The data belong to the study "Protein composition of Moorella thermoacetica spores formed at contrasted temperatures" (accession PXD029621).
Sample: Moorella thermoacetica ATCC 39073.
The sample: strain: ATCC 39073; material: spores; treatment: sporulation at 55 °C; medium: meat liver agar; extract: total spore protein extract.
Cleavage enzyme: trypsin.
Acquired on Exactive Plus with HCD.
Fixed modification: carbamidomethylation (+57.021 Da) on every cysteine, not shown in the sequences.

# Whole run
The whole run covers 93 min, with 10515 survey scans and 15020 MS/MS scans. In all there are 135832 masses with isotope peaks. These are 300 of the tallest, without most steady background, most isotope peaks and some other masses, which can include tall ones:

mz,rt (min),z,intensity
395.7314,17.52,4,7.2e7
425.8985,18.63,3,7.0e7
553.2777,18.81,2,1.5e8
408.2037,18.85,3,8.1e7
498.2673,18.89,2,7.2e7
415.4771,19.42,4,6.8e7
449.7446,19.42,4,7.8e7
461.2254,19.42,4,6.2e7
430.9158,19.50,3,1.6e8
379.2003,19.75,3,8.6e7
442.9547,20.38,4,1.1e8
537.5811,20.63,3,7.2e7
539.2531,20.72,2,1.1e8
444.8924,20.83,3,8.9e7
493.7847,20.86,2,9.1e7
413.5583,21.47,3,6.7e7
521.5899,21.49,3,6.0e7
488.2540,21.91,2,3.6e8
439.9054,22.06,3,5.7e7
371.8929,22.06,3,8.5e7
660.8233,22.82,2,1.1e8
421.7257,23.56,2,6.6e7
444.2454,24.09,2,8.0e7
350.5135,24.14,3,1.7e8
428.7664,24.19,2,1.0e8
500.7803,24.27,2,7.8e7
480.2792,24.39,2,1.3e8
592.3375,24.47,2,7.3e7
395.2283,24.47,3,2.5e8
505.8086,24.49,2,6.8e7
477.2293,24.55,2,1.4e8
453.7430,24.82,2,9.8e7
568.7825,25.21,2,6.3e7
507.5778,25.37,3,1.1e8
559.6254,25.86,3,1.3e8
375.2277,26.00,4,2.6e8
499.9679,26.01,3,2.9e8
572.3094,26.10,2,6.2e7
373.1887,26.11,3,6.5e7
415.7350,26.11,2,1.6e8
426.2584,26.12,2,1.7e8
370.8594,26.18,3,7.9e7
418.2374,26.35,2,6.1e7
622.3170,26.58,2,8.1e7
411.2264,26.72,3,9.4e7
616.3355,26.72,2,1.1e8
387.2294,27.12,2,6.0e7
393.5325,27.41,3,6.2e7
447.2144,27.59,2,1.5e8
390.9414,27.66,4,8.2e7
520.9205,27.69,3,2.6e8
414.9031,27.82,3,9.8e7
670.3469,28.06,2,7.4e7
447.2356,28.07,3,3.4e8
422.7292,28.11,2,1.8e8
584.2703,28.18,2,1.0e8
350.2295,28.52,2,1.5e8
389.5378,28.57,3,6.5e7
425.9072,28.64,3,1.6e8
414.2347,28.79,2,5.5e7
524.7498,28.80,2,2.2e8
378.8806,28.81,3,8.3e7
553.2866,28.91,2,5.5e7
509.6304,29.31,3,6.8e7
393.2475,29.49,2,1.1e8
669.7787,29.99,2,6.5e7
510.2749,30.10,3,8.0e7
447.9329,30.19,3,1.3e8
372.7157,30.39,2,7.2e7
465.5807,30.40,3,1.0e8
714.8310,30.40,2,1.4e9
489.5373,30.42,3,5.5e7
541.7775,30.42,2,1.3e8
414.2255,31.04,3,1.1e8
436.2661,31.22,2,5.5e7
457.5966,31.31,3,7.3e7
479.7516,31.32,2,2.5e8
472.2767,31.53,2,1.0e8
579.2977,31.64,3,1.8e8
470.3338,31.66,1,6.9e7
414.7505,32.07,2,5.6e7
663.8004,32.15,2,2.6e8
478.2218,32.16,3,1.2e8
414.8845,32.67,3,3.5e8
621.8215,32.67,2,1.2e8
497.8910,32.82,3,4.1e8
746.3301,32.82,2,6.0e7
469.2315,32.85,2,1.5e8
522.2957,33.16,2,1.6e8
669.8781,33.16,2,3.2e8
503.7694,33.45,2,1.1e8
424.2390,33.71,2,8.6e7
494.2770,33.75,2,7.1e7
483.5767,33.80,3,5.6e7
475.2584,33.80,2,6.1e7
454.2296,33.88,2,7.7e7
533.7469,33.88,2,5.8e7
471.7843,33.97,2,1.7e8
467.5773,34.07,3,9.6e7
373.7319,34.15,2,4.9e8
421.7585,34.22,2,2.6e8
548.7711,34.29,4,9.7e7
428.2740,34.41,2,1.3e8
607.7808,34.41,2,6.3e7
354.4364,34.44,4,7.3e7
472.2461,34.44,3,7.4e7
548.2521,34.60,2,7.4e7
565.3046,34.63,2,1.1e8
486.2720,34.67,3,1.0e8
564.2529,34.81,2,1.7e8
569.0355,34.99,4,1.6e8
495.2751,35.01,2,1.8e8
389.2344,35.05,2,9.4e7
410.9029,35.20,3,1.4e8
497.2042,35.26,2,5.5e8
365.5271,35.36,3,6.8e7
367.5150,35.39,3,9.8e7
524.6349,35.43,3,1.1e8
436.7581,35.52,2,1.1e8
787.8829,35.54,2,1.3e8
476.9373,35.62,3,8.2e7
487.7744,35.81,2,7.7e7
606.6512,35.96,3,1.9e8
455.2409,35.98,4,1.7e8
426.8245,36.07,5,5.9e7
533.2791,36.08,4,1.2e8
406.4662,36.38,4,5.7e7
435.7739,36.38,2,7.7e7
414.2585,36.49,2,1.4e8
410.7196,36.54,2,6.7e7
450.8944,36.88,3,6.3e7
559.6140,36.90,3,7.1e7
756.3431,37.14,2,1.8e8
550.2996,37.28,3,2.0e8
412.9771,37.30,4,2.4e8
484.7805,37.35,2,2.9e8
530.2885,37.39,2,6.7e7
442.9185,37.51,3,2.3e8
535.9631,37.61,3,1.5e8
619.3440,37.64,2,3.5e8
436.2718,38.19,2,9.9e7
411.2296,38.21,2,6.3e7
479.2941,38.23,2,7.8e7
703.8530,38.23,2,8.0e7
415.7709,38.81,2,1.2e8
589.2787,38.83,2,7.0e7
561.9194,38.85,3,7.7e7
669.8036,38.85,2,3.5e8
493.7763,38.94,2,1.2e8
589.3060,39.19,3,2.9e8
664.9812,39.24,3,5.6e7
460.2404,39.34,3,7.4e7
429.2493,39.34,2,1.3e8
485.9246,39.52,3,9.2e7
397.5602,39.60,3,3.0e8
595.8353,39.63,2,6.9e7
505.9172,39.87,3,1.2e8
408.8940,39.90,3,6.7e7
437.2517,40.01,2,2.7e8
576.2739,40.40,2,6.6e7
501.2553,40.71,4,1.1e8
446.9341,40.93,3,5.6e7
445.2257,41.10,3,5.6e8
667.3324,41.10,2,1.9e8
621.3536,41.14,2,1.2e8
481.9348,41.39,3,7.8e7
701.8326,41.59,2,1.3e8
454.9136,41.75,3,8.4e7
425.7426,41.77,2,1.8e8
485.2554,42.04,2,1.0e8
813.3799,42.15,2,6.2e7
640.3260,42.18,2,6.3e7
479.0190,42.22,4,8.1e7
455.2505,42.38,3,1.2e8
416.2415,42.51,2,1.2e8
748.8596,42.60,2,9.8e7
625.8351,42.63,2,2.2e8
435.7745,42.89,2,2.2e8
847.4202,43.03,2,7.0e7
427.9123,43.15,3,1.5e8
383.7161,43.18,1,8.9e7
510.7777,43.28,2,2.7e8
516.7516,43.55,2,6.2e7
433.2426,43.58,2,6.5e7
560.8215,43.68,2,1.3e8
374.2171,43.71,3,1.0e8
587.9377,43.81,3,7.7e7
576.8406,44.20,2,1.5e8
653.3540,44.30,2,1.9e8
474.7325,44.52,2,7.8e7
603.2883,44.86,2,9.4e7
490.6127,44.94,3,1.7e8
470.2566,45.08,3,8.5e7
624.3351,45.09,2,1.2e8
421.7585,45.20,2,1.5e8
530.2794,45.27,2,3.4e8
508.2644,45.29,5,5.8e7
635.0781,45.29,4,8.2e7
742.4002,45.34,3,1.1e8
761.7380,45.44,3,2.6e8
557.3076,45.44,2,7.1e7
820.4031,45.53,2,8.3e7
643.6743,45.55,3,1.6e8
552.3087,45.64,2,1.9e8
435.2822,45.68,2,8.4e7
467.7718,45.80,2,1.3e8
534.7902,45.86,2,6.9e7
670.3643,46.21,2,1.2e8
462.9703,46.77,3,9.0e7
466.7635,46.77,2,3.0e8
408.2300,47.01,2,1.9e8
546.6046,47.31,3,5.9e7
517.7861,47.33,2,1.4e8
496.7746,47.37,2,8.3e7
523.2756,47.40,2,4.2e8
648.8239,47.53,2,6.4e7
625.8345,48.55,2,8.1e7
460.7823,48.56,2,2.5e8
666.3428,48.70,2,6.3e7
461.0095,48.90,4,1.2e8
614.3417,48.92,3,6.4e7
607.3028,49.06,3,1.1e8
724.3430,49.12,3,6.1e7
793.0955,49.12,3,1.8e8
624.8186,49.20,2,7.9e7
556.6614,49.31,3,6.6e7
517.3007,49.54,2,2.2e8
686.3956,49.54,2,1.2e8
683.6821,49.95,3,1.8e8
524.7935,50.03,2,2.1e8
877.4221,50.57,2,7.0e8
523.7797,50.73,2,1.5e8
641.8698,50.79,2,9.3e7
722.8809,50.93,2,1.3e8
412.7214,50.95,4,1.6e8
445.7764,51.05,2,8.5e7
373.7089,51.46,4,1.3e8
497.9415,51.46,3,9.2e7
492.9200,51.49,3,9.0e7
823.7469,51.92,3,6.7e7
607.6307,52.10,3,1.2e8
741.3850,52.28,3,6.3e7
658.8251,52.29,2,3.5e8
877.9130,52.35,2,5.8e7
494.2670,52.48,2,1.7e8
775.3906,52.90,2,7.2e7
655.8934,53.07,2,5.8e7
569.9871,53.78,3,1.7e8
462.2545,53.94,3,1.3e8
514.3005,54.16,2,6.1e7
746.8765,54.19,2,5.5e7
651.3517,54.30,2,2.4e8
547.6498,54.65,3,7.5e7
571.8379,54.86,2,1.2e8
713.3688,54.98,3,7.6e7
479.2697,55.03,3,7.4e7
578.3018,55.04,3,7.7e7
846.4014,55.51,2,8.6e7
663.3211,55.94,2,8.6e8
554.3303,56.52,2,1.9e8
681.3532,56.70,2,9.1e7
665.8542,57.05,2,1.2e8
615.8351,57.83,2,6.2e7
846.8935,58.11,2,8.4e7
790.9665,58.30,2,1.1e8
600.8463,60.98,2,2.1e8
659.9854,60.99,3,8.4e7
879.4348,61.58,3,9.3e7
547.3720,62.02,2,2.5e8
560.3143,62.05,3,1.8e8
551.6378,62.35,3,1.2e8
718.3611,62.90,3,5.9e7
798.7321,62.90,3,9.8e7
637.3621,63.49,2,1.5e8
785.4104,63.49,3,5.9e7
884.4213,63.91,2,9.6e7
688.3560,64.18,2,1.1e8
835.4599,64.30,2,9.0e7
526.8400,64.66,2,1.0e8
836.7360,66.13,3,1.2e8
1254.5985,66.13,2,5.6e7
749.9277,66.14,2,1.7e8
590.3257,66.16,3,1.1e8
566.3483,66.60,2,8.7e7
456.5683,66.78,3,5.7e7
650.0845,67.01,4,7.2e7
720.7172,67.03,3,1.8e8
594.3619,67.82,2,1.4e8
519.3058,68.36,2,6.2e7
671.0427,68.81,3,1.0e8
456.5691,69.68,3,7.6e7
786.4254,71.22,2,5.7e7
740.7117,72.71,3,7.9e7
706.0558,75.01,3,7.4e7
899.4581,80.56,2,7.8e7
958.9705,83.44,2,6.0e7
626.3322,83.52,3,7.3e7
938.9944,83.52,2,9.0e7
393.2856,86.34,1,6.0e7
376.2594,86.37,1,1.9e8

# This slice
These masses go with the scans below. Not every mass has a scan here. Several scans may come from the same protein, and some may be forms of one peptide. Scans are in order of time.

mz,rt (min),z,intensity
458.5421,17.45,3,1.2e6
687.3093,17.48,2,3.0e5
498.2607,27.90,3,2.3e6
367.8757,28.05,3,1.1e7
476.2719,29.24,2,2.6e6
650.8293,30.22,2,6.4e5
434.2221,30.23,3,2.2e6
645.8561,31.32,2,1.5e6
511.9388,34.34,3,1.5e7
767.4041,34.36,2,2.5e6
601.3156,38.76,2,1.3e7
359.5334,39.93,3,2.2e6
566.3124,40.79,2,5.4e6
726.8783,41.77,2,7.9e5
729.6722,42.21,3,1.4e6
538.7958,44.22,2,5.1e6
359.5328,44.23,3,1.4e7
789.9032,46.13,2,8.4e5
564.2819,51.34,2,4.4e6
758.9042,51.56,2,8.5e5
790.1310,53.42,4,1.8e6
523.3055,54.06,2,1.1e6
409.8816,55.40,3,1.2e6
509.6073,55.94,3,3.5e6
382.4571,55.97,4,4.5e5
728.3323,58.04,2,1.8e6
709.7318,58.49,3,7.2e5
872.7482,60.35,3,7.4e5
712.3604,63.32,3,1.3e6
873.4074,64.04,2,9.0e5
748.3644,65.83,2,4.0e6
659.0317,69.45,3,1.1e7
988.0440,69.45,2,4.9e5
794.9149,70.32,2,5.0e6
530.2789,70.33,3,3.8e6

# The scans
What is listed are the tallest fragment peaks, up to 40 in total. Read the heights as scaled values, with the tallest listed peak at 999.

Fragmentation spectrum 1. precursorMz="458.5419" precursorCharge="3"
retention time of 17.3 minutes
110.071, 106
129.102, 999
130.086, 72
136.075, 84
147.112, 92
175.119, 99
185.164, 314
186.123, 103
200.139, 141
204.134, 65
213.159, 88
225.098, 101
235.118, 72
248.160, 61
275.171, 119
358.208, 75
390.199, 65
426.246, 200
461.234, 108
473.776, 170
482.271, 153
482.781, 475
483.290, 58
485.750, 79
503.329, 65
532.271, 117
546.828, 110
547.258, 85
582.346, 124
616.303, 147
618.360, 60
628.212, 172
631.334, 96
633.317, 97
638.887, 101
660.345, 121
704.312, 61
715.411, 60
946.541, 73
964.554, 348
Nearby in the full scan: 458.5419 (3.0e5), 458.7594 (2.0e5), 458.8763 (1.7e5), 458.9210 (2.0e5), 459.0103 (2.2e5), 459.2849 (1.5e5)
Proposed sequence: SHGCGELTAADAGK (prob. 0.99)
Protein: Aspartate--tRNA(Asp/Asn) ligase (aspS, Q2RHW1)
Peak assignments:
  147.112 y1
  204.134 y2
  275.171 y3
  390.199 y4
  461.234 y5
  532.271 y6
  633.317 y7
  225.098 b2
  628.212 b6
  129.102 y1-H2O
  130.086 y1-NH3
  186.123 y2-H2O
  110.071 H immonium
Likely co-fragmented peptide: IFRQDPDTVRK (3+), giving y4 503.329, y5 618.360, b5 660.345, y6 715.411

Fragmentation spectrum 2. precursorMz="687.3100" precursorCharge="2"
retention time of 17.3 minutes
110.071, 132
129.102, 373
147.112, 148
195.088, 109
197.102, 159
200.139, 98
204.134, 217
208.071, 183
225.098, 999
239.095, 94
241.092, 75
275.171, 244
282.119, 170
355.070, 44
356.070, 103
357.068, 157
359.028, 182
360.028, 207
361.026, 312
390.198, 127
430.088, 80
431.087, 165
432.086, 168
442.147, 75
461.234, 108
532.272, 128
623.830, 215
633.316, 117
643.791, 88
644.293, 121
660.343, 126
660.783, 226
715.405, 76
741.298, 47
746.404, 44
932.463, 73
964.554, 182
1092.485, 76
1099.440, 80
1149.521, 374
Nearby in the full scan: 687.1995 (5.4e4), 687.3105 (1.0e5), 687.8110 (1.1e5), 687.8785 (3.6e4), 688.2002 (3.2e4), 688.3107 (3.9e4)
The same neutral mass as scan 1, at another charge and at about the same time. Shared peaks include scan 1's b2, y1, y2, y3, y4, y5, y6 and y7.
Proposed sequence: SHGCGELTAADAGK (prob. 0.99)
Protein: Aspartate--tRNA(Asp/Asn) ligase (aspS, Q2RHW1)
Peak assignments:
  147.112 y1
  204.134 y2
  275.171 y3
  390.198 y4
  461.234 y5
  532.272 y6
  633.316 y7
  746.404 y8
  932.463 y10
  1092.485 y11
  1149.521 y12
  643.791 y13 2+
  225.098 b2
  282.119 b3
  442.147 b4
  741.298 b7
  1099.440 b11
  129.102 y1-H2O
  197.102 a2
  195.088 internal HG
  110.071 H immonium
  644.293 y13 2+ 13C

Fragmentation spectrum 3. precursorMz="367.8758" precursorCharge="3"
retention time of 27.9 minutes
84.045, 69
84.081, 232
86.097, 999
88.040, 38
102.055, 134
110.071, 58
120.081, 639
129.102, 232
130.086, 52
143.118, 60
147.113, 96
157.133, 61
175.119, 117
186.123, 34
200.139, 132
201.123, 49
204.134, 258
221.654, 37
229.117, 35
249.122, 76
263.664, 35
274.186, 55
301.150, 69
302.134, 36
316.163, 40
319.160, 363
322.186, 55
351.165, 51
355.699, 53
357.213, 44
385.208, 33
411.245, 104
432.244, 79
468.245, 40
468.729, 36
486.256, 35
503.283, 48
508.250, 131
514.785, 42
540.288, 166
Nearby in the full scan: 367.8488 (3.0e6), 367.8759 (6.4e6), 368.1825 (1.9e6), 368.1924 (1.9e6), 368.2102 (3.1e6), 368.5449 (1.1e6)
Proposed sequence: unidentified

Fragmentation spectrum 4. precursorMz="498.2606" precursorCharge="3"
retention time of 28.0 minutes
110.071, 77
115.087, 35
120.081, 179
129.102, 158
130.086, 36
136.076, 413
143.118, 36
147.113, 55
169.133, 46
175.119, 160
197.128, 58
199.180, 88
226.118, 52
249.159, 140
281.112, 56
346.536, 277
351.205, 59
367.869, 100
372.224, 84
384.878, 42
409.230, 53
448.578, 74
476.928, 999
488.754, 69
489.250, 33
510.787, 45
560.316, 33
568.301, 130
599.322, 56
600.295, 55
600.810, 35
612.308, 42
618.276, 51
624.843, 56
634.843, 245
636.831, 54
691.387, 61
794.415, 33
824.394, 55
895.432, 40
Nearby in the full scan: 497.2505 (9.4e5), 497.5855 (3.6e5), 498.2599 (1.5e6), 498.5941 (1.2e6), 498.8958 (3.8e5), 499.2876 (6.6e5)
Proposed sequence: no reliable match

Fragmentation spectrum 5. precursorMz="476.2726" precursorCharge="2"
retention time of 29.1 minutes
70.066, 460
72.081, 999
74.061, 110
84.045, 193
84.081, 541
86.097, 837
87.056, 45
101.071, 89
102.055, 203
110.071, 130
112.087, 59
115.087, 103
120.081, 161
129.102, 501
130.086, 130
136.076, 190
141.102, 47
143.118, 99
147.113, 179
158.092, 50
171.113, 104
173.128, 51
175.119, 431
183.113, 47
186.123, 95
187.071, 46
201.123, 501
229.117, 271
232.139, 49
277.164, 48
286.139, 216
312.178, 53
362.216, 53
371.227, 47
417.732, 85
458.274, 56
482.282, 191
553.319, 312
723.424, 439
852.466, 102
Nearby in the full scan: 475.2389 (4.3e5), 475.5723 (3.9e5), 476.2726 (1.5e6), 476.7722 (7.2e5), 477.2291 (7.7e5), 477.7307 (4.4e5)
Proposed sequence: VEGLAGLHR (prob. 0.85); or VEGIAGLHR (prob. 0.10)
Protein: Aspartate--tRNA(Asp/Asn) ligase (aspS, Q2RHW1)
Peak assignments (first sequence):
  175.119 y1
  312.178 y2
  482.282 y4
  553.319 y5
  277.164 y5 2+
  723.424 y7
  362.216 y7 2+
  852.466 y8
  229.117 b2
  286.139 b3
  158.092 y1-NH3
  417.732 y8-H2O 2+
  201.123 a2
  143.118 internal GL-CO
  171.113 internal GL
  187.071 internal EG
  72.081 V immonium
  84.045 E-H2O immonium
  86.097 L/I immonium
  102.055 E immonium
  110.071 H immonium
  112.087 R-NH3 immonium

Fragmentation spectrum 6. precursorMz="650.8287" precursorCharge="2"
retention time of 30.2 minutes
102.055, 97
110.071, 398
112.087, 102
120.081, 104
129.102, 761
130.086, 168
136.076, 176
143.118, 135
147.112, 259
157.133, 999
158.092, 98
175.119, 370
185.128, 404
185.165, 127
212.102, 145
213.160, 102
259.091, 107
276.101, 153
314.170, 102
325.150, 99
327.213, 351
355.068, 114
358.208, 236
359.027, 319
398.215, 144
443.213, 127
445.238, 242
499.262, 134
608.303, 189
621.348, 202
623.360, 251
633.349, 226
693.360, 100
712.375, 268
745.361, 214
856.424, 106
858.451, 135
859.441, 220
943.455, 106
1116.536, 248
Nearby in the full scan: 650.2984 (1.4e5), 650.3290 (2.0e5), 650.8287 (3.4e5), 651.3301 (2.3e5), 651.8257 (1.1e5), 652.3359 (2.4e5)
Proposed sequence: AIEELHYSPNK (prob. 0.99)
Protein: Transcriptional regulator, LacI family (Moth_0629, Q2RKT1)
Peak assignments:
  147.112 y1
  358.208 y3
  445.238 y4
  608.303 y5
  745.361 y6
  858.451 y7
  1116.536 y9
  185.128 b2
  314.170 b3
  443.213 b4
  693.360 b6
  856.424 b7
  943.455 b8
  129.102 y1-H2O
  130.086 y1-NH3
  157.133 a2
  212.102 internal PN
  259.091 internal EE
  102.055 E immonium
  110.071 H immonium
  136.076 Y immonium

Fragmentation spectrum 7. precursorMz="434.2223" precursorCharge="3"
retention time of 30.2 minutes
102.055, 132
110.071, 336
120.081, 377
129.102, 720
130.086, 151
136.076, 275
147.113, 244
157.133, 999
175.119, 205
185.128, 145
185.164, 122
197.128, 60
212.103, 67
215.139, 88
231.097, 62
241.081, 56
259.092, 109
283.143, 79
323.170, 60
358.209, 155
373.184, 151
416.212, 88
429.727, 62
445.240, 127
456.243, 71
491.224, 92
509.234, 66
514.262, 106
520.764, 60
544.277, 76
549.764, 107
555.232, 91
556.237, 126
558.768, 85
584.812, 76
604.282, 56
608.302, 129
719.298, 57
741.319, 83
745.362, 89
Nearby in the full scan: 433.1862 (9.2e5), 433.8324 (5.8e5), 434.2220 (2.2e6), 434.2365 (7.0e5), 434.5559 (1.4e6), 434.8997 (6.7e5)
The same neutral mass as scan 6, in a different charge state and at about the same time. Recurring here: scan 6's b2, y1, y3, y4, y5 and y6.
Proposed sequence: AIEELHYSPNK (prob. 0.99)
Protein: Transcriptional regulator, LacI family (Moth_0629, Q2RKT1)
Peak assignments:
  147.113 y1
  358.209 y3
  445.240 y4
  608.302 y5
  745.362 y6
  373.184 y6 2+
  429.727 y7 2+
  558.768 y9 2+
  185.128 b2
  129.102 y1-H2O
  130.086 y1-NH3
  549.764 y9-H2O 2+
  157.133 a2
  212.103 internal PN
  231.097 internal EE-CO
  241.081 internal EE-H2O
  259.092 internal EE
  509.234 internal EELH
  102.055 E immonium
  110.071 H immonium
  136.076 Y immonium

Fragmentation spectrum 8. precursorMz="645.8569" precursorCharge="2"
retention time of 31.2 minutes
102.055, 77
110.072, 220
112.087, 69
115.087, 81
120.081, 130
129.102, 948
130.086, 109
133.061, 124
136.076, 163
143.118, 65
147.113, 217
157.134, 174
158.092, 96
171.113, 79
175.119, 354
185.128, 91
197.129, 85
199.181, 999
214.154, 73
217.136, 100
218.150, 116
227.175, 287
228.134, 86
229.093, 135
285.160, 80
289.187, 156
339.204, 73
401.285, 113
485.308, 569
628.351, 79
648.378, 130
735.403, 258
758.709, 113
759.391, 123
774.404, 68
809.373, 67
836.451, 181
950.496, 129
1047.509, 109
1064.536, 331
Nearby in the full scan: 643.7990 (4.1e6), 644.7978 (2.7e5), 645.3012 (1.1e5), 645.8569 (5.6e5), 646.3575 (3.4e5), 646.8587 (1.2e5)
Proposed sequence: IINNTSYPVAAK (prob. 0.99)
Protein: Transcriptional regulator, LacI family (Moth_0629, Q2RKT1)
Peak assignments:
  147.113 y1
  218.150 y2
  289.187 y3
  485.308 y5
  648.378 y6
  735.403 y7
  836.451 y8
  950.496 y9
  1064.536 y10
  227.175 b2
  129.102 y1-H2O
  130.086 y1-NH3
  1047.509 y10-NH3
  199.181 a2
  143.118 internal VA-CO
  171.113 internal VA
  197.129 internal PV
  228.134 internal IN
  229.093 internal NN
  339.204 internal PVAA
  136.076 Y immonium

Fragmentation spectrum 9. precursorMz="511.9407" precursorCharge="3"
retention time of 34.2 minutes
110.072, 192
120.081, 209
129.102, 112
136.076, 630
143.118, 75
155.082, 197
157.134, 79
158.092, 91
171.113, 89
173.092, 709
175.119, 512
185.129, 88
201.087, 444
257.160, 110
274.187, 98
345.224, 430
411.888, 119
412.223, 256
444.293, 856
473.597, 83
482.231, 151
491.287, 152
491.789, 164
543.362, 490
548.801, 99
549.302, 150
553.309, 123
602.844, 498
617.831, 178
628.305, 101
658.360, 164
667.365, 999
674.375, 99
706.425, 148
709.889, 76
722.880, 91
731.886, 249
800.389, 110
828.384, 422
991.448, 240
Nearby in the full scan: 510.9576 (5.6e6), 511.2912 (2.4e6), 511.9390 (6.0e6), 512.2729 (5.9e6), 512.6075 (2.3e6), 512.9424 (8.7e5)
Proposed sequence: AEEVRNEYVVAVR (prob. 0.99)
Protein: Aspartate--tRNA(Asp/Asn) ligase (aspS, Q2RHW1)
Peak assignments:
  175.119 y1
  274.187 y2
  345.224 y3
  444.293 y4
  543.362 y5
  706.425 y6
  553.309 y9 2+
  602.844 y10 2+
  667.365 y11 2+
  731.886 y12 2+
  201.087 b2
  828.384 b7
  991.448 b8
  158.092 y1-NH3
  257.160 y2-NH3
  658.360 y11-H2O 2+
  722.880 y12-H2O 2+
  173.092 a2
  800.389 a7
  143.118 internal VA-CO
  171.113 internal VA
  136.076 Y immonium

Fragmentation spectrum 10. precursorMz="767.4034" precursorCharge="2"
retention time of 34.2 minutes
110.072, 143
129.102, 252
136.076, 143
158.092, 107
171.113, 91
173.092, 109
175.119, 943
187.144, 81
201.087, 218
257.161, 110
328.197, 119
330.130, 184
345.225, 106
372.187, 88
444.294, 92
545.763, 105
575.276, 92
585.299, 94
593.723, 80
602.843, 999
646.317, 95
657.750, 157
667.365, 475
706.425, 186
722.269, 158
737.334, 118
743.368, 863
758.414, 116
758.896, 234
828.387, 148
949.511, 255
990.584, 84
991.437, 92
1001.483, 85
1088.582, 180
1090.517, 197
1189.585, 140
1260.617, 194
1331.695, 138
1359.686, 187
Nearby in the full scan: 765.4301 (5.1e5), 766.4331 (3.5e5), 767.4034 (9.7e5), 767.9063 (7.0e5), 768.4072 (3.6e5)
Same neutral mass as scan 9, at another charge and at about the same time. The peaks in common include scan 9's b2, b7, y1, y3, y4, y6, y10 2+ and y11 2+.
Proposed sequence: AEEVRNEYVVAVR (prob. 0.99)
Protein: Aspartate--tRNA(Asp/Asn) ligase (aspS, Q2RHW1)
Peak assignments:
  175.119 y1
  345.225 y3
  444.294 y4
  706.425 y6
  949.511 y8
  602.843 y10 2+
  667.365 y11 2+
  201.087 b2
  330.130 b3
  585.299 b5
  828.387 b7
  1090.517 b9
  545.763 b9 2+
  1189.585 b10
  1260.617 b11
  1359.686 b12
  158.092 y1-NH3
  257.161 y2-NH3
  328.197 y3-NH3
  1088.582 y9-NH3
  173.092 a2
  1331.695 a12
  758.896 prec-NH3 2+
  171.113 internal VA
  136.076 Y immonium

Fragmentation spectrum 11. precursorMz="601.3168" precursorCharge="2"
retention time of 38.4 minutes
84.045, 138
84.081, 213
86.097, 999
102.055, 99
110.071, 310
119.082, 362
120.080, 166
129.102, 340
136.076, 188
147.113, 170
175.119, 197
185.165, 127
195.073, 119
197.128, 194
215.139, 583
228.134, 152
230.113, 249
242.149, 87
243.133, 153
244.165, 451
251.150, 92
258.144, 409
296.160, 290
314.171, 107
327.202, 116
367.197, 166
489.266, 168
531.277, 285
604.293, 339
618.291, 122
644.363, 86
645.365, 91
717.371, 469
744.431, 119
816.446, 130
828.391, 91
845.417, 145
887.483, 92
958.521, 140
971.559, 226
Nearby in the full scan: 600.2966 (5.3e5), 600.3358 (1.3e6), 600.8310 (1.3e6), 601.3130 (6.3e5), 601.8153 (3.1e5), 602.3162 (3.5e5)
Proposed sequence: SGLVQVVCDPK (prob. 0.99)
Protein: Aspartate--tRNA(Asp/Asn) ligase (aspS, Q2RHW1)
Peak assignments:
  147.113 y1
  244.165 y2
  618.291 y5
  845.417 y7
  258.144 b3
  129.102 y1-H2O
  828.391 y7-NH3
  327.202 internal VQV
  84.045 Q-NH3 immonium
  84.081 K-NH3 immonium
  86.097 L/I immonium

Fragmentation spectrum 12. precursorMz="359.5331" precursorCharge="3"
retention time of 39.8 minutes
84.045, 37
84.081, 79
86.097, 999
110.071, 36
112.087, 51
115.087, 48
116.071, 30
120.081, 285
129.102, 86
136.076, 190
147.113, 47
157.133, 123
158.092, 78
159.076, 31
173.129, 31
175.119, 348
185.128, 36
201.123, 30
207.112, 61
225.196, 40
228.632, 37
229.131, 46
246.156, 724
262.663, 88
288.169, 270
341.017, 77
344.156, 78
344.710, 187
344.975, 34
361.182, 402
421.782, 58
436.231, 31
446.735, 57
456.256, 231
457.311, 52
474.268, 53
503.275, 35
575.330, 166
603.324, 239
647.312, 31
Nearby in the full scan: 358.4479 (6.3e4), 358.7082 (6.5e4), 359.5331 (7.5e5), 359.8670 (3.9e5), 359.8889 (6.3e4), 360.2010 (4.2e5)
Proposed sequence: AIRDFLDAR (prob. 0.99)
Protein: Aspartate--tRNA(Asp/Asn) ligase (aspS, Q2RHW1)
Peak assignments:
  175.119 y1
  246.156 y2
  361.182 y3
  474.268 y4
  446.735 y7 2+
  503.275 y8 2+
  185.128 b2
  456.256 b4
  228.632 b4 2+
  603.324 b5
  158.092 y1-NH3
  229.131 y2-NH3
  344.156 y3-NH3
  157.133 a2
  575.330 a5
  86.097 L/I immonium
  112.087 R-NH3 immonium
  120.081 F immonium

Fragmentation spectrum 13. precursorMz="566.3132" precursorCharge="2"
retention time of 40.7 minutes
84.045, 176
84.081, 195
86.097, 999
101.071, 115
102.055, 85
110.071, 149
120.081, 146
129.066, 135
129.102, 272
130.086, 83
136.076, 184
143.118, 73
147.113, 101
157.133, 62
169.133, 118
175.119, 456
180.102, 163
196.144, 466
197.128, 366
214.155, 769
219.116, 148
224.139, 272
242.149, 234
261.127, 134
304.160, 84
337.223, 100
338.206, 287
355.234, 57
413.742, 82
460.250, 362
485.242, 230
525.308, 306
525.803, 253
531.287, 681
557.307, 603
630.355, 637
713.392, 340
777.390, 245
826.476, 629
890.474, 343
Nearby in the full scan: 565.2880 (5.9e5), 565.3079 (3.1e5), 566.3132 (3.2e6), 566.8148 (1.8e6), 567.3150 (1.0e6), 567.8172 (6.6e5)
Proposed sequence: QILM(+15.99)VAGVER (prob. 0.99)
Protein: Aspartate--tRNA(Asp/Asn) ligase (aspS, Q2RHW1)
Peak assignments:
  175.119 y1
  304.160 y2
  460.250 y4
  531.287 y5
  630.355 y6
  777.390 y7
  890.474 y8
  242.149 b2
  355.234 b3
  713.392 y7-CH4SO
  826.476 y8-CH4SO
  224.139 b2-H2O
  337.223 b3-H2O
  338.206 b3-NH3
  485.242 b4-NH3
  101.071 a1
  214.155 a2
  557.307 prec-H2O 2+
  129.066 internal AG
  261.127 internal LM(+15.99)
  84.045 E-H2O immonium
  86.097 L/I immonium
  102.055 E immonium

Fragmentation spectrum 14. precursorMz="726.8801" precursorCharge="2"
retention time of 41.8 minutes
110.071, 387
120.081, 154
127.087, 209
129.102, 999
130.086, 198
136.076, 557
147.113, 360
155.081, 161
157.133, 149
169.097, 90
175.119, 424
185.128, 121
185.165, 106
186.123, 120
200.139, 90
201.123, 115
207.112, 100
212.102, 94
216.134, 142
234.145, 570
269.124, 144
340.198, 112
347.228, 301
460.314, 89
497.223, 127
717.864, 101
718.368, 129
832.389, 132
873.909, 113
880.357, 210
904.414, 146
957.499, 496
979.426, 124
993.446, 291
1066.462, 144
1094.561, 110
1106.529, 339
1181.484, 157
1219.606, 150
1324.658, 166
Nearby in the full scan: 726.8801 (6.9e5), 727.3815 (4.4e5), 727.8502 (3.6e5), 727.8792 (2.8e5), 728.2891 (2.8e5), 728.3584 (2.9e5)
Proposed sequence: KGGYEACNLLLSK (prob. 0.99)
Protein: Transcriptional regulator, LacI family (Moth_0629, Q2RKT1)
Peak assignments:
  147.113 y1
  234.145 y2
  347.228 y3
  460.314 y4
  1324.658 y12
  186.123 b2
  880.357 b8
  993.446 b9
  497.223 b9 2+
  1106.529 b10
  1219.606 b11
  129.102 y1-H2O
  130.086 y1-NH3
  216.134 y2-H2O
  169.097 b2-NH3
  717.864 prec-H2O 2+
  718.368 prec-NH3 2+
  201.123 internal LS
  136.076 Y immonium

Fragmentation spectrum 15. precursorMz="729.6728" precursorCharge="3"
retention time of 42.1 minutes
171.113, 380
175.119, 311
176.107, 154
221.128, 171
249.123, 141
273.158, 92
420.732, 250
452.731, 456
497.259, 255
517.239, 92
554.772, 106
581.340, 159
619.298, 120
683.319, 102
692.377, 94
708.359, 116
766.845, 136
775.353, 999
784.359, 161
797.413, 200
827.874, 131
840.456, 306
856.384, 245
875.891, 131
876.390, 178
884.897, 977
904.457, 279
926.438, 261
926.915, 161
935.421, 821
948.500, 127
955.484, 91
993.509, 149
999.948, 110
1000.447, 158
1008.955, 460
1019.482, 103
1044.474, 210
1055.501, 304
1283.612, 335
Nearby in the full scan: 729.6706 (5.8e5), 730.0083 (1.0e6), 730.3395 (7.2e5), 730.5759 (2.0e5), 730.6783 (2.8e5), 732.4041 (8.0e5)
Proposed sequence: no confident match

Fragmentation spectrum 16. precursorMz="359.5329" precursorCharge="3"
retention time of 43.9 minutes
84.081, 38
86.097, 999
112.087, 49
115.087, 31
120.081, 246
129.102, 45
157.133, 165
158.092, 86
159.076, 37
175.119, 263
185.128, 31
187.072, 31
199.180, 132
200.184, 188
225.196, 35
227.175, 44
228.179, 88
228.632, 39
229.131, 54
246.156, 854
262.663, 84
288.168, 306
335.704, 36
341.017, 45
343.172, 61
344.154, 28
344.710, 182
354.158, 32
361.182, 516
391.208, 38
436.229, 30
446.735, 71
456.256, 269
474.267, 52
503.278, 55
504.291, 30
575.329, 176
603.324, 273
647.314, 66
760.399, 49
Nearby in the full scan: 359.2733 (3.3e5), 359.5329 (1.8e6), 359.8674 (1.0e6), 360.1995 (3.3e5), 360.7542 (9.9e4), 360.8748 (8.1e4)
The same precursor as scan 12, but 4 min later. Recurring here: that scan's b4 2+, b5, y1, y2, y3, y4, y7 2+ and y8 2+.
Proposed sequence: AIRDFLDAR (prob. 0.99)
Protein: Aspartate--tRNA(Asp/Asn) ligase (aspS, Q2RHW1)
Peak assignments:
  175.119 y1
  246.156 y2
  361.182 y3
  474.267 y4
  446.735 y7 2+
  503.278 y8 2+
  185.128 b2
  456.256 b4
  228.632 b4 2+
  603.324 b5
  158.092 y1-NH3
  229.131 y2-NH3
  343.172 y3-H2O
  344.154 y3-NH3
  157.133 a2
  575.329 a5
  159.076 internal DA-CO
  187.072 internal DA
  86.097 L/I immonium
  112.087 R-NH3 immonium
  120.081 F immonium

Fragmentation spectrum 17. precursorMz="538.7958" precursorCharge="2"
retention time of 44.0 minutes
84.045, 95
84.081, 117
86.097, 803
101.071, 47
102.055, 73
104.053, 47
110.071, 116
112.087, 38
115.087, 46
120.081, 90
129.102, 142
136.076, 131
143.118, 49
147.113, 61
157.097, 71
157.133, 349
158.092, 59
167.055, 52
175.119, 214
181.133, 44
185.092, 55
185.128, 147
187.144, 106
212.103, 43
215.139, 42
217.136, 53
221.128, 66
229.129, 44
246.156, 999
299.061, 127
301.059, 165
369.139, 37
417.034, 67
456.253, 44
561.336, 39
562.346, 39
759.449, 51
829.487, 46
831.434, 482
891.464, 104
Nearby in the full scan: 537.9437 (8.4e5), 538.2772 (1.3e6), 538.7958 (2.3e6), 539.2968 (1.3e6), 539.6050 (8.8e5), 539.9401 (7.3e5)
Same neutral mass as scan 16, in a different charge state and at about the same time. The peaks in common include that scan's b2, b4, y1 and y2.
Proposed sequence: AIRDFLDAR (prob. 0.99)
Protein: Aspartate--tRNA(Asp/Asn) ligase (aspS, Q2RHW1)
Peak assignments:
  175.119 y1
  246.156 y2
  185.128 b2
  456.253 b4
  831.434 b7
  158.092 y1-NH3
  229.129 y2-NH3
  157.133 a2
  86.097 L/I immonium
  112.087 R-NH3 immonium
  120.081 F immonium

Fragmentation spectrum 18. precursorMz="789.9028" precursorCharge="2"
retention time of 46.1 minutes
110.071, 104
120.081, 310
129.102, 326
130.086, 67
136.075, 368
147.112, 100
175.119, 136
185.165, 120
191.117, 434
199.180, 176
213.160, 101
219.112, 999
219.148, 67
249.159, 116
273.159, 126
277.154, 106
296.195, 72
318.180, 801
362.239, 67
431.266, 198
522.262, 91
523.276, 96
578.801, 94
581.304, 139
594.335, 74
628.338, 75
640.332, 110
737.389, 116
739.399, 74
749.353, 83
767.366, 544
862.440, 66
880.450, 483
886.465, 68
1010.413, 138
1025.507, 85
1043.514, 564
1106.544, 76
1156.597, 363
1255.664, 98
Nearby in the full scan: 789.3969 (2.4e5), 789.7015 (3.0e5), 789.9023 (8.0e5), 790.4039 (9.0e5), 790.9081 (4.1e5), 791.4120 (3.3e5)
Proposed sequence: no peptide assigned

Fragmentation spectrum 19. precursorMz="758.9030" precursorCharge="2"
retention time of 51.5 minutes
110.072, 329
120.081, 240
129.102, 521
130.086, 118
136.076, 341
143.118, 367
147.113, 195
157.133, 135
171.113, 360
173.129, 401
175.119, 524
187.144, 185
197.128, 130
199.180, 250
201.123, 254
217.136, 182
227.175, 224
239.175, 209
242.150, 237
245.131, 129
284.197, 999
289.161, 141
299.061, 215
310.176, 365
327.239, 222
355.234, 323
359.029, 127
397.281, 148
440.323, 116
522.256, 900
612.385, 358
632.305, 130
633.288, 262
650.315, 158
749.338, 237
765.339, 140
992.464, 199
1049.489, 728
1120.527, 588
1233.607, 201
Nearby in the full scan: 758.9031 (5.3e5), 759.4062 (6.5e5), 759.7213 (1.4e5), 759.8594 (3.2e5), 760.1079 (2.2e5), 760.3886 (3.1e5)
Proposed sequence: GIILAGGGLDQPDYK (prob. 0.99)
Protein: Transcriptional regulator, LacI family (Moth_0629, Q2RKT1)
Peak assignments:
  147.113 y1
  310.176 y2
  522.256 y4
  650.315 y5
  765.339 y6
  992.464 y9
  1049.489 y10
  1120.527 y11
  1233.607 y12
  171.113 b2
  284.197 b3
  397.281 b4
  129.102 y1-H2O
  130.086 y1-NH3
  632.305 y5-H2O
  633.288 y5-NH3
  143.118 a2
  199.180 internal II-CO
  227.175 internal II
  242.150 internal LAG
  355.234 internal ILAG
  136.076 Y immonium

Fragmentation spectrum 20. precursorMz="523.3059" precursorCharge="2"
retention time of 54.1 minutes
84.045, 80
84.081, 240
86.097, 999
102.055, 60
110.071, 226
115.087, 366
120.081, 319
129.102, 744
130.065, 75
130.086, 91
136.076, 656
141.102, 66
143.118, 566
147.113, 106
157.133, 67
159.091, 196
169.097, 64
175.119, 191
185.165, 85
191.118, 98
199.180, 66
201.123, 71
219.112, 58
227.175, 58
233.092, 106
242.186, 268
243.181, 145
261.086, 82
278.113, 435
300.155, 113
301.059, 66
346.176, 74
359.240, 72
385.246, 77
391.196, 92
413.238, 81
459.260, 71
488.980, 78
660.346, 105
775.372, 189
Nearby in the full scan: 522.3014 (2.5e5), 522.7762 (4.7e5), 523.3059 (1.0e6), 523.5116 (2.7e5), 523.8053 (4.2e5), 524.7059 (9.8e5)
Proposed sequence: KIGFIGGPEK (prob. 0.40); or none of these (prob. 0.60)
Protein: Transcriptional regulator, LacI family (Moth_0629, Q2RKT1), if the peptide is right
Peak assignments:
  147.113 y1
  459.260 y9 2+
  242.186 b2
  129.102 y1-H2O
  130.086 y1-NH3
  84.045 E-H2O immonium
  84.081 K-NH3 immonium
  86.097 L/I immonium
  102.055 E immonium
  120.081 F immonium

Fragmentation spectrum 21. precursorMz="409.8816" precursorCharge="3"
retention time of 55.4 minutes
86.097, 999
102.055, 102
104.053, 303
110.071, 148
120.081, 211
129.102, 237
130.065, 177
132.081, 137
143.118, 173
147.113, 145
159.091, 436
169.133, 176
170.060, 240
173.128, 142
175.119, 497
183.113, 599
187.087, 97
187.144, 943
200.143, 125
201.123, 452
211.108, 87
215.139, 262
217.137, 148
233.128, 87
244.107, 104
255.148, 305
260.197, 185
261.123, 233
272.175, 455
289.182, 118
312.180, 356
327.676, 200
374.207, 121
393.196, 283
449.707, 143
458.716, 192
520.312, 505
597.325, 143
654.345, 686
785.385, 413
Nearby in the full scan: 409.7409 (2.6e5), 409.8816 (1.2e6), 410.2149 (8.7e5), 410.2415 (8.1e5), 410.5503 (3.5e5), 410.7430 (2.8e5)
Proposed sequence: EVTLMGWVHR (prob. 0.99)
Protein: Aspartate--tRNA(Asp/Asn) ligase (aspS, Q2RHW1)
Peak assignments:
  175.119 y1
  312.180 y2
  597.325 y4
  654.345 y5
  327.676 y5 2+
  785.385 y6
  393.196 y6 2+
  211.108 b2-H2O
  102.055 a1
  201.123 a2
  187.144 internal TL-CO
  215.139 internal TL
  244.107 internal GW
  86.097 L/I immonium
  104.053 M immonium
  110.071 H immonium
  159.091 W immonium

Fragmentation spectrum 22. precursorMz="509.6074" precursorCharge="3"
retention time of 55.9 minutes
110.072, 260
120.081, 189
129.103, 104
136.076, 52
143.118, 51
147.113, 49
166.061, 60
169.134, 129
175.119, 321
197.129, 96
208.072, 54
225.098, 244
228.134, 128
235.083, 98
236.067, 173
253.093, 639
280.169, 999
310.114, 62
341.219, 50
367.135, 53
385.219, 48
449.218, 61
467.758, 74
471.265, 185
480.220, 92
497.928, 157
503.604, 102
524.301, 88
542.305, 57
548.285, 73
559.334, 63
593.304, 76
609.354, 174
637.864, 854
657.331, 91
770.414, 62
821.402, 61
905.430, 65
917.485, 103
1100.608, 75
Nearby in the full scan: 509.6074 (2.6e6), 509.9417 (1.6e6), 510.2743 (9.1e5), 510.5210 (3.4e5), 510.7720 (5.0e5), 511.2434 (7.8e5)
Proposed sequence: DHGGLIFIDLRDR (prob. 0.99)
Protein: Aspartate--tRNA(Asp/Asn) ligase (aspS, Q2RHW1)
Peak assignments:
  175.119 y1
  559.334 y4
  280.169 y4 2+
  467.758 y7 2+
  524.301 y8 2+
  609.354 y10 2+
  637.864 y11 2+
  471.265 y12 3+
  253.093 b2
  310.114 b3
  367.135 b4
  480.220 b5
  593.304 b6
  542.305 y4-NH3
  657.331 y5-NH3
  770.414 y6-NH3
  385.219 y6-H2O 2+
  917.485 y7-NH3
  235.083 b2-H2O
  225.098 a2
  503.604 prec-H2O 3+
  228.134 internal GGL
  341.219 internal GGLI
  110.072 H immonium
  120.081 F immonium

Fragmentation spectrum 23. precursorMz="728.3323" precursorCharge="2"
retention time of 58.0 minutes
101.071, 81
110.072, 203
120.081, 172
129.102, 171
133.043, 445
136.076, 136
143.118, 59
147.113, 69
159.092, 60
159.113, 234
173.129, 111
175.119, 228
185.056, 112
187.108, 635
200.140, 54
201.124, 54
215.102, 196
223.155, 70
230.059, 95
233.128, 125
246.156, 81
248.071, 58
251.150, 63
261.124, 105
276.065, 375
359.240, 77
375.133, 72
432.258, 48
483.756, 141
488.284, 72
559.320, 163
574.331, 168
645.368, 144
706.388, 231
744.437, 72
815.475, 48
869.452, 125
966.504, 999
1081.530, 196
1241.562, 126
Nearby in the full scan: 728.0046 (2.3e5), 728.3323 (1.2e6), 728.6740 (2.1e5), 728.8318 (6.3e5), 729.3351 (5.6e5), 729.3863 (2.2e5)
Proposed sequence: DVCDPYFAEIAR (prob. 0.99)
Protein: Transcriptional regulator, LacI family (Moth_0629, Q2RKT1)
Peak assignments:
  175.119 y1
  246.156 y2
  359.240 y3
  488.284 y4
  559.320 y5
  706.388 y6
  869.452 y7
  966.504 y8
  483.756 y8 2+
  1081.530 y9
  1241.562 y10
  215.102 b2
  375.133 b3
  187.108 a2
  233.128 internal PY-CO
  248.071 internal CD-CO
  261.124 internal PY
  276.065 internal CD
  120.081 F immonium
  133.043 C(cam) immonium
  136.076 Y immonium

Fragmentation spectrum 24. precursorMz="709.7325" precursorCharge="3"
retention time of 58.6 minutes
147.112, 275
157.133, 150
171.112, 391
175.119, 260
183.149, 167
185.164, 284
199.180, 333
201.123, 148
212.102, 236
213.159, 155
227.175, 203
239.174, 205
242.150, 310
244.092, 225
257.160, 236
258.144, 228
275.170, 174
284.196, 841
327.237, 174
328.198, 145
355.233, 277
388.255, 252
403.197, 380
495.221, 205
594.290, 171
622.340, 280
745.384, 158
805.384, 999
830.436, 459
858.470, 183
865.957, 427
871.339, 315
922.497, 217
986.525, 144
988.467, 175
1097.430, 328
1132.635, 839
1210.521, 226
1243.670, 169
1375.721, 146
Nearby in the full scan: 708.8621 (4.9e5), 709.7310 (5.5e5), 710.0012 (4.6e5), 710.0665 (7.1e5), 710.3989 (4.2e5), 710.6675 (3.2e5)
Relative to scan 19, the neutral mass is about 610.38 Da heavier. Shared peaks include that scan's b2, b3 and y1. Shifted by that mass: that scan's y4 to 1132.635 (y9 here), y6 to 1375.721 (y11 here).
Proposed sequence: GIILAGGGLDQPDYKQILQK (prob. 0.90)
Protein: Transcriptional regulator, LacI family (Moth_0629, Q2RKT1)
Peak assignments:
  147.112 y1
  275.170 y2
  388.255 y3
  1132.635 y9
  1375.721 y11
  830.436 y15 2+
  865.957 y16 2+
  922.497 y17 2+
  171.112 b2
  284.196 b3
  257.160 y2-H2O
  258.144 y2-NH3
  1243.670 y10-NH3
  622.340 y10-NH3 2+
  199.180 internal II-CO
  227.175 internal II
  242.150 internal QI
  244.092 internal DQ
  355.233 internal QIL
  745.384 internal PDYKQI

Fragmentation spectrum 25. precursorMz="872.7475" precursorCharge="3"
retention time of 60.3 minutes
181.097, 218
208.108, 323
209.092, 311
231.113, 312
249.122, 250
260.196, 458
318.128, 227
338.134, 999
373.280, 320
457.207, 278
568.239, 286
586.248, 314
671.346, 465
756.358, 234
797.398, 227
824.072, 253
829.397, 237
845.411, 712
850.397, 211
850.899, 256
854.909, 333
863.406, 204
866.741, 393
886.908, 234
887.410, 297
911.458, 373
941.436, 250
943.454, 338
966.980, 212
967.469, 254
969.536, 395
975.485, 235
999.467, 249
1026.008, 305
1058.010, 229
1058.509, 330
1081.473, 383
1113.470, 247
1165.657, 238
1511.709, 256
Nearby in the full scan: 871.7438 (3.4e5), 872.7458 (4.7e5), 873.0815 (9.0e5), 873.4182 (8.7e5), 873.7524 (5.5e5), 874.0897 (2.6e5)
Proposed sequence: QPEFTQLDM(+15.99)EM(+15.99)SFVQREDILK (prob. 0.90)
Protein: Aspartate--tRNA(Asp/Asn) ligase (aspS, Q2RHW1)
Peak assignments:
  260.196 y2
  373.280 y3
  829.397 y13 2+
  886.908 y14 2+
  943.454 y15 2+
  1058.010 y17 2+
  797.398 y13-CH4SO 2+
  854.909 y14-CH4SO 2+
  911.458 y15-CH4SO 2+
  1026.008 y17-CH4SO 2+
  208.108 b2-H2O
  209.092 b2-NH3
  338.134 b3-NH3
  586.248 b5-NH3
  941.436 b8-H2O
  1113.470 b18-H2O 2+
  866.741 prec-H2O 3+
  887.410 y14 2+ 13C
  1058.509 y17 2+ 13C

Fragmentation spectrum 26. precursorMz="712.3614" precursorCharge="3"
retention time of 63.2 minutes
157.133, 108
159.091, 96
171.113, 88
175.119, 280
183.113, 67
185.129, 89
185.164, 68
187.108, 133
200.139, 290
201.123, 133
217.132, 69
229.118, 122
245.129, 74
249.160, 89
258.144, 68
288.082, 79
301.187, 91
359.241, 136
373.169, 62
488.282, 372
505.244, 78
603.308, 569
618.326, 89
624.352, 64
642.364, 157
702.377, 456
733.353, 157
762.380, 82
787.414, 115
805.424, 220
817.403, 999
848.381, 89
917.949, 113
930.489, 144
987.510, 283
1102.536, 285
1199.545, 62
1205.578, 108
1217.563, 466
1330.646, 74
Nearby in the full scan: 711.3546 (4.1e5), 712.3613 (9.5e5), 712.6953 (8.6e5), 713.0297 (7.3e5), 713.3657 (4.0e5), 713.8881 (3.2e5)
Proposed sequence: AKTPPFYIDDGIDVDEALR (prob. 0.99)
Protein: Aspartate--tRNA(Asp/Asn) ligase (aspS, Q2RHW1)
Peak assignments:
  175.119 y1
  359.241 y3
  488.282 y4
  603.308 y5
  702.377 y6
  817.403 y7
  930.489 y8
  987.510 y9
  1102.536 y10
  1217.563 y11
  1330.646 y12
  917.949 y16 2+
  200.139 b2
  301.187 b3
  642.364 b6
  805.424 b7
  1205.578 b11
  1199.545 y11-H2O
  183.113 b2-NH3
  624.352 b6-H2O
  787.414 b7-H2O
  157.133 internal AL-CO
  171.113 internal GI
  185.129 internal AL
  201.123 internal ID-CO
  217.132 internal PF-CO
  229.118 internal ID
  245.129 internal PF
  288.082 internal DDG
  505.244 internal PPFY
  618.326 internal PPFYI
  733.353 internal PPFYID

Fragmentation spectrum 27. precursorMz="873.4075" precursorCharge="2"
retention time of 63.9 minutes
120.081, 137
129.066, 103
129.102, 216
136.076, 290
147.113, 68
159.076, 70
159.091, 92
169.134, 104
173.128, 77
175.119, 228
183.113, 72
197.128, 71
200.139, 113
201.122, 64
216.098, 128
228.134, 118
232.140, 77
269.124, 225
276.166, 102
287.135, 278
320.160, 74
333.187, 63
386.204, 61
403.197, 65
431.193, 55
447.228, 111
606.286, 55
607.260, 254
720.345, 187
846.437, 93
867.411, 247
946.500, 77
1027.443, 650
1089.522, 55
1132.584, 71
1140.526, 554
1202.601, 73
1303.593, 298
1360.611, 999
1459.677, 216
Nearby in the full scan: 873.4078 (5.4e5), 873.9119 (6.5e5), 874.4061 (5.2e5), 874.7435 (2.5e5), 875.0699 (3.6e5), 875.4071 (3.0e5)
Proposed sequence: ASQVGYLCFLCNTGR (prob. 0.99)
Protein: Transcriptional regulator, LacI family (Moth_0629, Q2RKT1)
Peak assignments:
  175.119 y1
  232.140 y2
  333.187 y3
  447.228 y4
  607.260 y5
  720.345 y6
  867.411 y7
  1027.443 y8
  1140.526 y9
  1303.593 y10
  1360.611 y11
  1459.677 y12
  159.076 b2
  287.135 b3
  386.204 b4
  606.286 b6
  269.124 b3-H2O
  200.139 internal QV-CO
  216.098 internal SQ
  228.134 internal QV
  320.160 internal VGY
  120.081 F immonium
  136.076 Y immonium

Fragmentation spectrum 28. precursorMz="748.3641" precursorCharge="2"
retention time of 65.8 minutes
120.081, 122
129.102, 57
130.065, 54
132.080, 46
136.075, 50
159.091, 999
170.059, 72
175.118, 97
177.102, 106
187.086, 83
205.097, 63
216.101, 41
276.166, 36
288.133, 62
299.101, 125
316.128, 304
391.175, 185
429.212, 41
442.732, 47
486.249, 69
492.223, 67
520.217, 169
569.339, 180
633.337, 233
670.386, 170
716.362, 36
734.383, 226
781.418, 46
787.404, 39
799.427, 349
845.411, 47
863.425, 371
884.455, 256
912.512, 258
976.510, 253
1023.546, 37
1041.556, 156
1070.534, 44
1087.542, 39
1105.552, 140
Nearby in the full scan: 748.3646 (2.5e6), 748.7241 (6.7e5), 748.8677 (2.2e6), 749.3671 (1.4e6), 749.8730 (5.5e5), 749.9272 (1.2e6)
Proposed sequence: GFWEIETPM(+15.99)LTR (prob. 0.99)
Protein: Aspartate--tRNA(Asp/Asn) ligase (aspS, Q2RHW1)
Peak assignments:
  175.118 y1
  276.166 y2
  633.337 y5
  734.383 y6
  863.425 y7
  976.510 y8
  1105.552 y9
  205.097 b2
  391.175 b3
  520.217 b4
  569.339 y5-CH4SO
  670.386 y6-CH4SO
  799.427 y7-CH4SO
  845.411 y7-H2O
  912.512 y8-CH4SO
  1041.556 y9-CH4SO
  1087.542 y9-H2O
  187.086 b2-H2O
  177.102 a2
  492.223 a4
  716.362 prec-CH4SO 2+
  288.133 internal WE-CO
  316.128 internal WE
  429.212 internal WEI
  120.081 F immonium
  159.091 W immonium

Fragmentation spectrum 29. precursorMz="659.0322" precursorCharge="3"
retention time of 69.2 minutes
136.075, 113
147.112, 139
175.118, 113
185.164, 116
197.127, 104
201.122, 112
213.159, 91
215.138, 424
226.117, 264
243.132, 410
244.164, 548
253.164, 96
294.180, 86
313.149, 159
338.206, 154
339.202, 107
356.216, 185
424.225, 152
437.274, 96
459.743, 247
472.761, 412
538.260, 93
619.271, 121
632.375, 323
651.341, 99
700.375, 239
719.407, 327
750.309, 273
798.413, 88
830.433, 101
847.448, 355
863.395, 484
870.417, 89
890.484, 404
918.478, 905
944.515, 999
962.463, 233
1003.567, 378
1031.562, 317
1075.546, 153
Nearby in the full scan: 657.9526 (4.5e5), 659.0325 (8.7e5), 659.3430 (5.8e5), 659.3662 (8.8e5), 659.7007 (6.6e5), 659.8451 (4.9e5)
Proposed sequence: LRPGEFFALPQSPQLFK (prob. 0.99)
Protein: Aspartate--tRNA(Asp/Asn) ligase (aspS, Q2RHW1)
Peak assignments:
  147.112 y1
  294.180 y2
  632.375 y5
  719.407 y6
  944.515 y8
  472.761 y8 2+
  700.375 b6
  847.448 b7
  424.225 b7 2+
  918.478 b8
  459.743 b8 2+
  1031.562 b9
  253.164 b2-NH3
  175.118 b3-H2O 2+
  890.484 a8
  1003.567 a9
  226.117 internal PQ
  313.149 internal PQS
  339.202 internal LPQ
  538.260 internal PQSPQ
  651.341 internal PQSPQL

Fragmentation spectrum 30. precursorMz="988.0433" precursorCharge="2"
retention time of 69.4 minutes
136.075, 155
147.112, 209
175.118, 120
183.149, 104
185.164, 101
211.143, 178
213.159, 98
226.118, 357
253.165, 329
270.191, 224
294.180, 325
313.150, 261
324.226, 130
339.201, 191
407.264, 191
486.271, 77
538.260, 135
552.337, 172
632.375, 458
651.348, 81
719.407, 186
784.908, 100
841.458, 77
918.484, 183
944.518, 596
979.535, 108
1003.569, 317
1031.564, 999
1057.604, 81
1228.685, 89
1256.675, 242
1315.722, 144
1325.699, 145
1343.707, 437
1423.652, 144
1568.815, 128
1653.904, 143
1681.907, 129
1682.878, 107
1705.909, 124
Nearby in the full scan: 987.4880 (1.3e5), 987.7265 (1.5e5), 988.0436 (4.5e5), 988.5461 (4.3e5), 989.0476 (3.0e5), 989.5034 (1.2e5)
The same neutral mass as scan 29, at another charge and at about the same time. Shared peaks include that scan's b8, b9, y1, y2, y5, y6 and y8.
Proposed sequence: LRPGEFFALPQSPQLFK (prob. 0.99)
Protein: Aspartate--tRNA(Asp/Asn) ligase (aspS, Q2RHW1)
Peak assignments:
  147.112 y1
  294.180 y2
  407.264 y3
  632.375 y5
  719.407 y6
  944.518 y8
  1057.604 y9
  270.191 b2
  918.484 b8
  1031.564 b9
  1256.675 b11
  1343.707 b12
  1568.815 b14
  784.908 b14 2+
  1681.907 b15
  841.458 b15 2+
  253.165 b2-NH3
  1325.699 b12-H2O
  1003.569 a9
  1228.685 a11
  1653.904 a15
  979.535 prec-NH3 2+
  183.149 internal LP-CO
  211.143 internal LP
  226.118 internal PQ
  313.150 internal PQS
  339.201 internal LPQ
  486.271 internal PQLF
  538.260 internal PQSPQ
  651.348 internal PQSPQL

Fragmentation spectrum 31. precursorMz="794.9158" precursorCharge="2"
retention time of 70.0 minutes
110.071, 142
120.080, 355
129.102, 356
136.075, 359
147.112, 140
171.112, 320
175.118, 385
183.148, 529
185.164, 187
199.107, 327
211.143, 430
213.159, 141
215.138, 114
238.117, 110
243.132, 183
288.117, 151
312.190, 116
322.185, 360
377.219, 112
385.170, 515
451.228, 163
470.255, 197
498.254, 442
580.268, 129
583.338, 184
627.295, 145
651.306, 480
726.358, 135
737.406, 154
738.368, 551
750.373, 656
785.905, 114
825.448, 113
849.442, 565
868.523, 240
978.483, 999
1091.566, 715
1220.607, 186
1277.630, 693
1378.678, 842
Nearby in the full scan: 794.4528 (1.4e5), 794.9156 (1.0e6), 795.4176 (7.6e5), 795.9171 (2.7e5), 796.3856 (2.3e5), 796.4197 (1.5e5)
Proposed sequence: LPTGEIEVVAEEFR (prob. 0.99)
Protein: Aspartate--tRNA(Asp/Asn) ligase (aspS, Q2RHW1)
Peak assignments:
  175.118 y1
  322.185 y2
  451.228 y3
  580.268 y4
  651.306 y5
  750.373 y6
  849.442 y7
  978.483 y8
  1091.566 y9
  1220.607 y10
  1277.630 y11
  1378.678 y12
  738.368 y13 2+
  211.143 b2
  312.190 b3
  498.254 b5
  183.148 a2
  470.255 a5
  785.905 prec-H2O 2+
  171.112 internal VA
  199.107 internal PT
  215.138 internal EI-CO
  243.132 internal EI
  288.117 internal TGE
  385.170 internal PTGE
  627.295 internal PTGEIE
  120.080 F immonium

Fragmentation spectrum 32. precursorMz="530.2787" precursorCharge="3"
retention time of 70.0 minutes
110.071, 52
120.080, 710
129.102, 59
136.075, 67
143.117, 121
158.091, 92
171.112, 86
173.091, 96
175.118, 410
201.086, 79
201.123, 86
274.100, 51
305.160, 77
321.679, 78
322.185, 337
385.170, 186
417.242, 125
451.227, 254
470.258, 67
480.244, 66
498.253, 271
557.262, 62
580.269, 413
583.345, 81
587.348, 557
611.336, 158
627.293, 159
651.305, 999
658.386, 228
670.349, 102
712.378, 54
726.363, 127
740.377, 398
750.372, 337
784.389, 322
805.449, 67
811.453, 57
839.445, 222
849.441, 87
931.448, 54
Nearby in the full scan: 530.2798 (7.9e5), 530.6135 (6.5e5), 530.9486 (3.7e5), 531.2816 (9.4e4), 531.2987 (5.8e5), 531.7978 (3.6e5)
The same neutral mass as scan 31, in a different charge state and at about the same time. Recurring here: scan 31's b5, y1, y2, y3, y4, y5, y6 and y7.
Proposed sequence: LPTGEIEVVAEEFR (prob. 0.99)
Protein: Aspartate--tRNA(Asp/Asn) ligase (aspS, Q2RHW1)
Peak assignments:
  175.118 y1
  322.185 y2
  451.227 y3
  580.269 y4
  651.305 y5
  750.372 y6
  849.441 y7
  498.253 b5
  611.336 b6
  740.377 b7
  839.445 b8
  158.091 y1-NH3
  305.160 y2-NH3
  480.244 b5-H2O
  470.258 a5
  583.345 a6
  712.378 a7
  811.453 a8
  143.117 internal VA-CO
  171.112 internal VA
  173.091 internal AE-CO
  201.086 internal AE
  385.170 internal PTGE
  627.293 internal PTGEIE
  120.080 F immonium

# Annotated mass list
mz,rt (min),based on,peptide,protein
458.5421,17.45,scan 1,SHGCGELTAADAGK,aspS
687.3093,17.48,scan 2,SHGCGELTAADAGK,aspS
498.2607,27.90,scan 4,no label,-
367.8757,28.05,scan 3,no label,-
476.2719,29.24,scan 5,VEGLAGLHR,aspS
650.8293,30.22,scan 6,AIEELHYSPNK,"Transcriptional regulator, LacI family (Q2RKT1)"
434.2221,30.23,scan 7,AIEELHYSPNK,"Transcriptional regulator, LacI family (Q2RKT1)"
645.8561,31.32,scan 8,IINNTSYPVAAK,"Transcriptional regulator, LacI family (Q2RKT1)"
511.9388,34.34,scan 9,AEEVRNEYVVAVR,aspS
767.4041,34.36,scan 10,AEEVRNEYVVAVR,aspS
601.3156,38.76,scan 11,SGLVQVVCDPK,aspS
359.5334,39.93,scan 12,AIRDFLDAR,aspS
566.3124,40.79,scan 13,QILM(+15.99)VAGVER,aspS
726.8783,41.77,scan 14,KGGYEACNLLLSK,"Transcriptional regulator, LacI family (Q2RKT1)"
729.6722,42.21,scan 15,no label,-
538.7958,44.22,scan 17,AIRDFLDAR,aspS
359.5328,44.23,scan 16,AIRDFLDAR,aspS
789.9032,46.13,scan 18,no label,-
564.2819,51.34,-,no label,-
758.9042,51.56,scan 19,GIILAGGGLDQPDYK,"Transcriptional regulator, LacI family (Q2RKT1)"
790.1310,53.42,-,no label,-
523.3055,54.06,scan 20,KIGFIGGPEK (only a guess),"Transcriptional regulator, LacI family (Q2RKT1), if the peptide is right"
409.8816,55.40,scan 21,EVTLMGWVHR,aspS
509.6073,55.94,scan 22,DHGGLIFIDLRDR,aspS
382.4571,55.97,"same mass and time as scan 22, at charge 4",DHGGLIFIDLRDR,aspS
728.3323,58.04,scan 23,DVCDPYFAEIAR,"Transcriptional regulator, LacI family (Q2RKT1)"
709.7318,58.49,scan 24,GIILAGGGLDQPDYKQILQK,"Transcriptional regulator, LacI family (Q2RKT1)"
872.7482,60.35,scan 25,QPEFTQLDM(+15.99)EM(+15.99)SFVQREDILK,aspS
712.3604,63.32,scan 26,AKTPPFYIDDGIDVDEALR,aspS
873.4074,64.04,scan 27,ASQVGYLCFLCNTGR,"Transcriptional regulator, LacI family (Q2RKT1)"
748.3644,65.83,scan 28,GFWEIETPM(+15.99)LTR,aspS
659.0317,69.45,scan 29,LRPGEFFALPQSPQLFK,aspS
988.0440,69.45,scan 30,LRPGEFFALPQSPQLFK,aspS
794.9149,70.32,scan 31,LPTGEIEVVAEEFR,aspS
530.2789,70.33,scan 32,LPTGEIEVVAEEFR,aspS

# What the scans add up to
- Scans 1, 2, 5, 9, 10, 11, 12, 13, 16, 17, 21, 22, 25, 26, 28, 29, 30, 31 and 32: 13 peptides of Aspartate--tRNA(Asp/Asn) ligase (aspS, Q2RHW1). These scans cover residues 4-36, 39-62, 70-82, 97-110, 115-133, 159-179, 194-220 and 238-258 of its 600 residues.
- Scans 6, 7, 8, 14, 19, 23, 24 and 27: 7 peptides of Transcriptional regulator, LacI family (Moth_0629, Q2RKT1). These scans cover residues 23-34, 42-52, 71-82, 88-102, 121-140 and 230-242 of its 339 residues. Scan 20 may belong here too.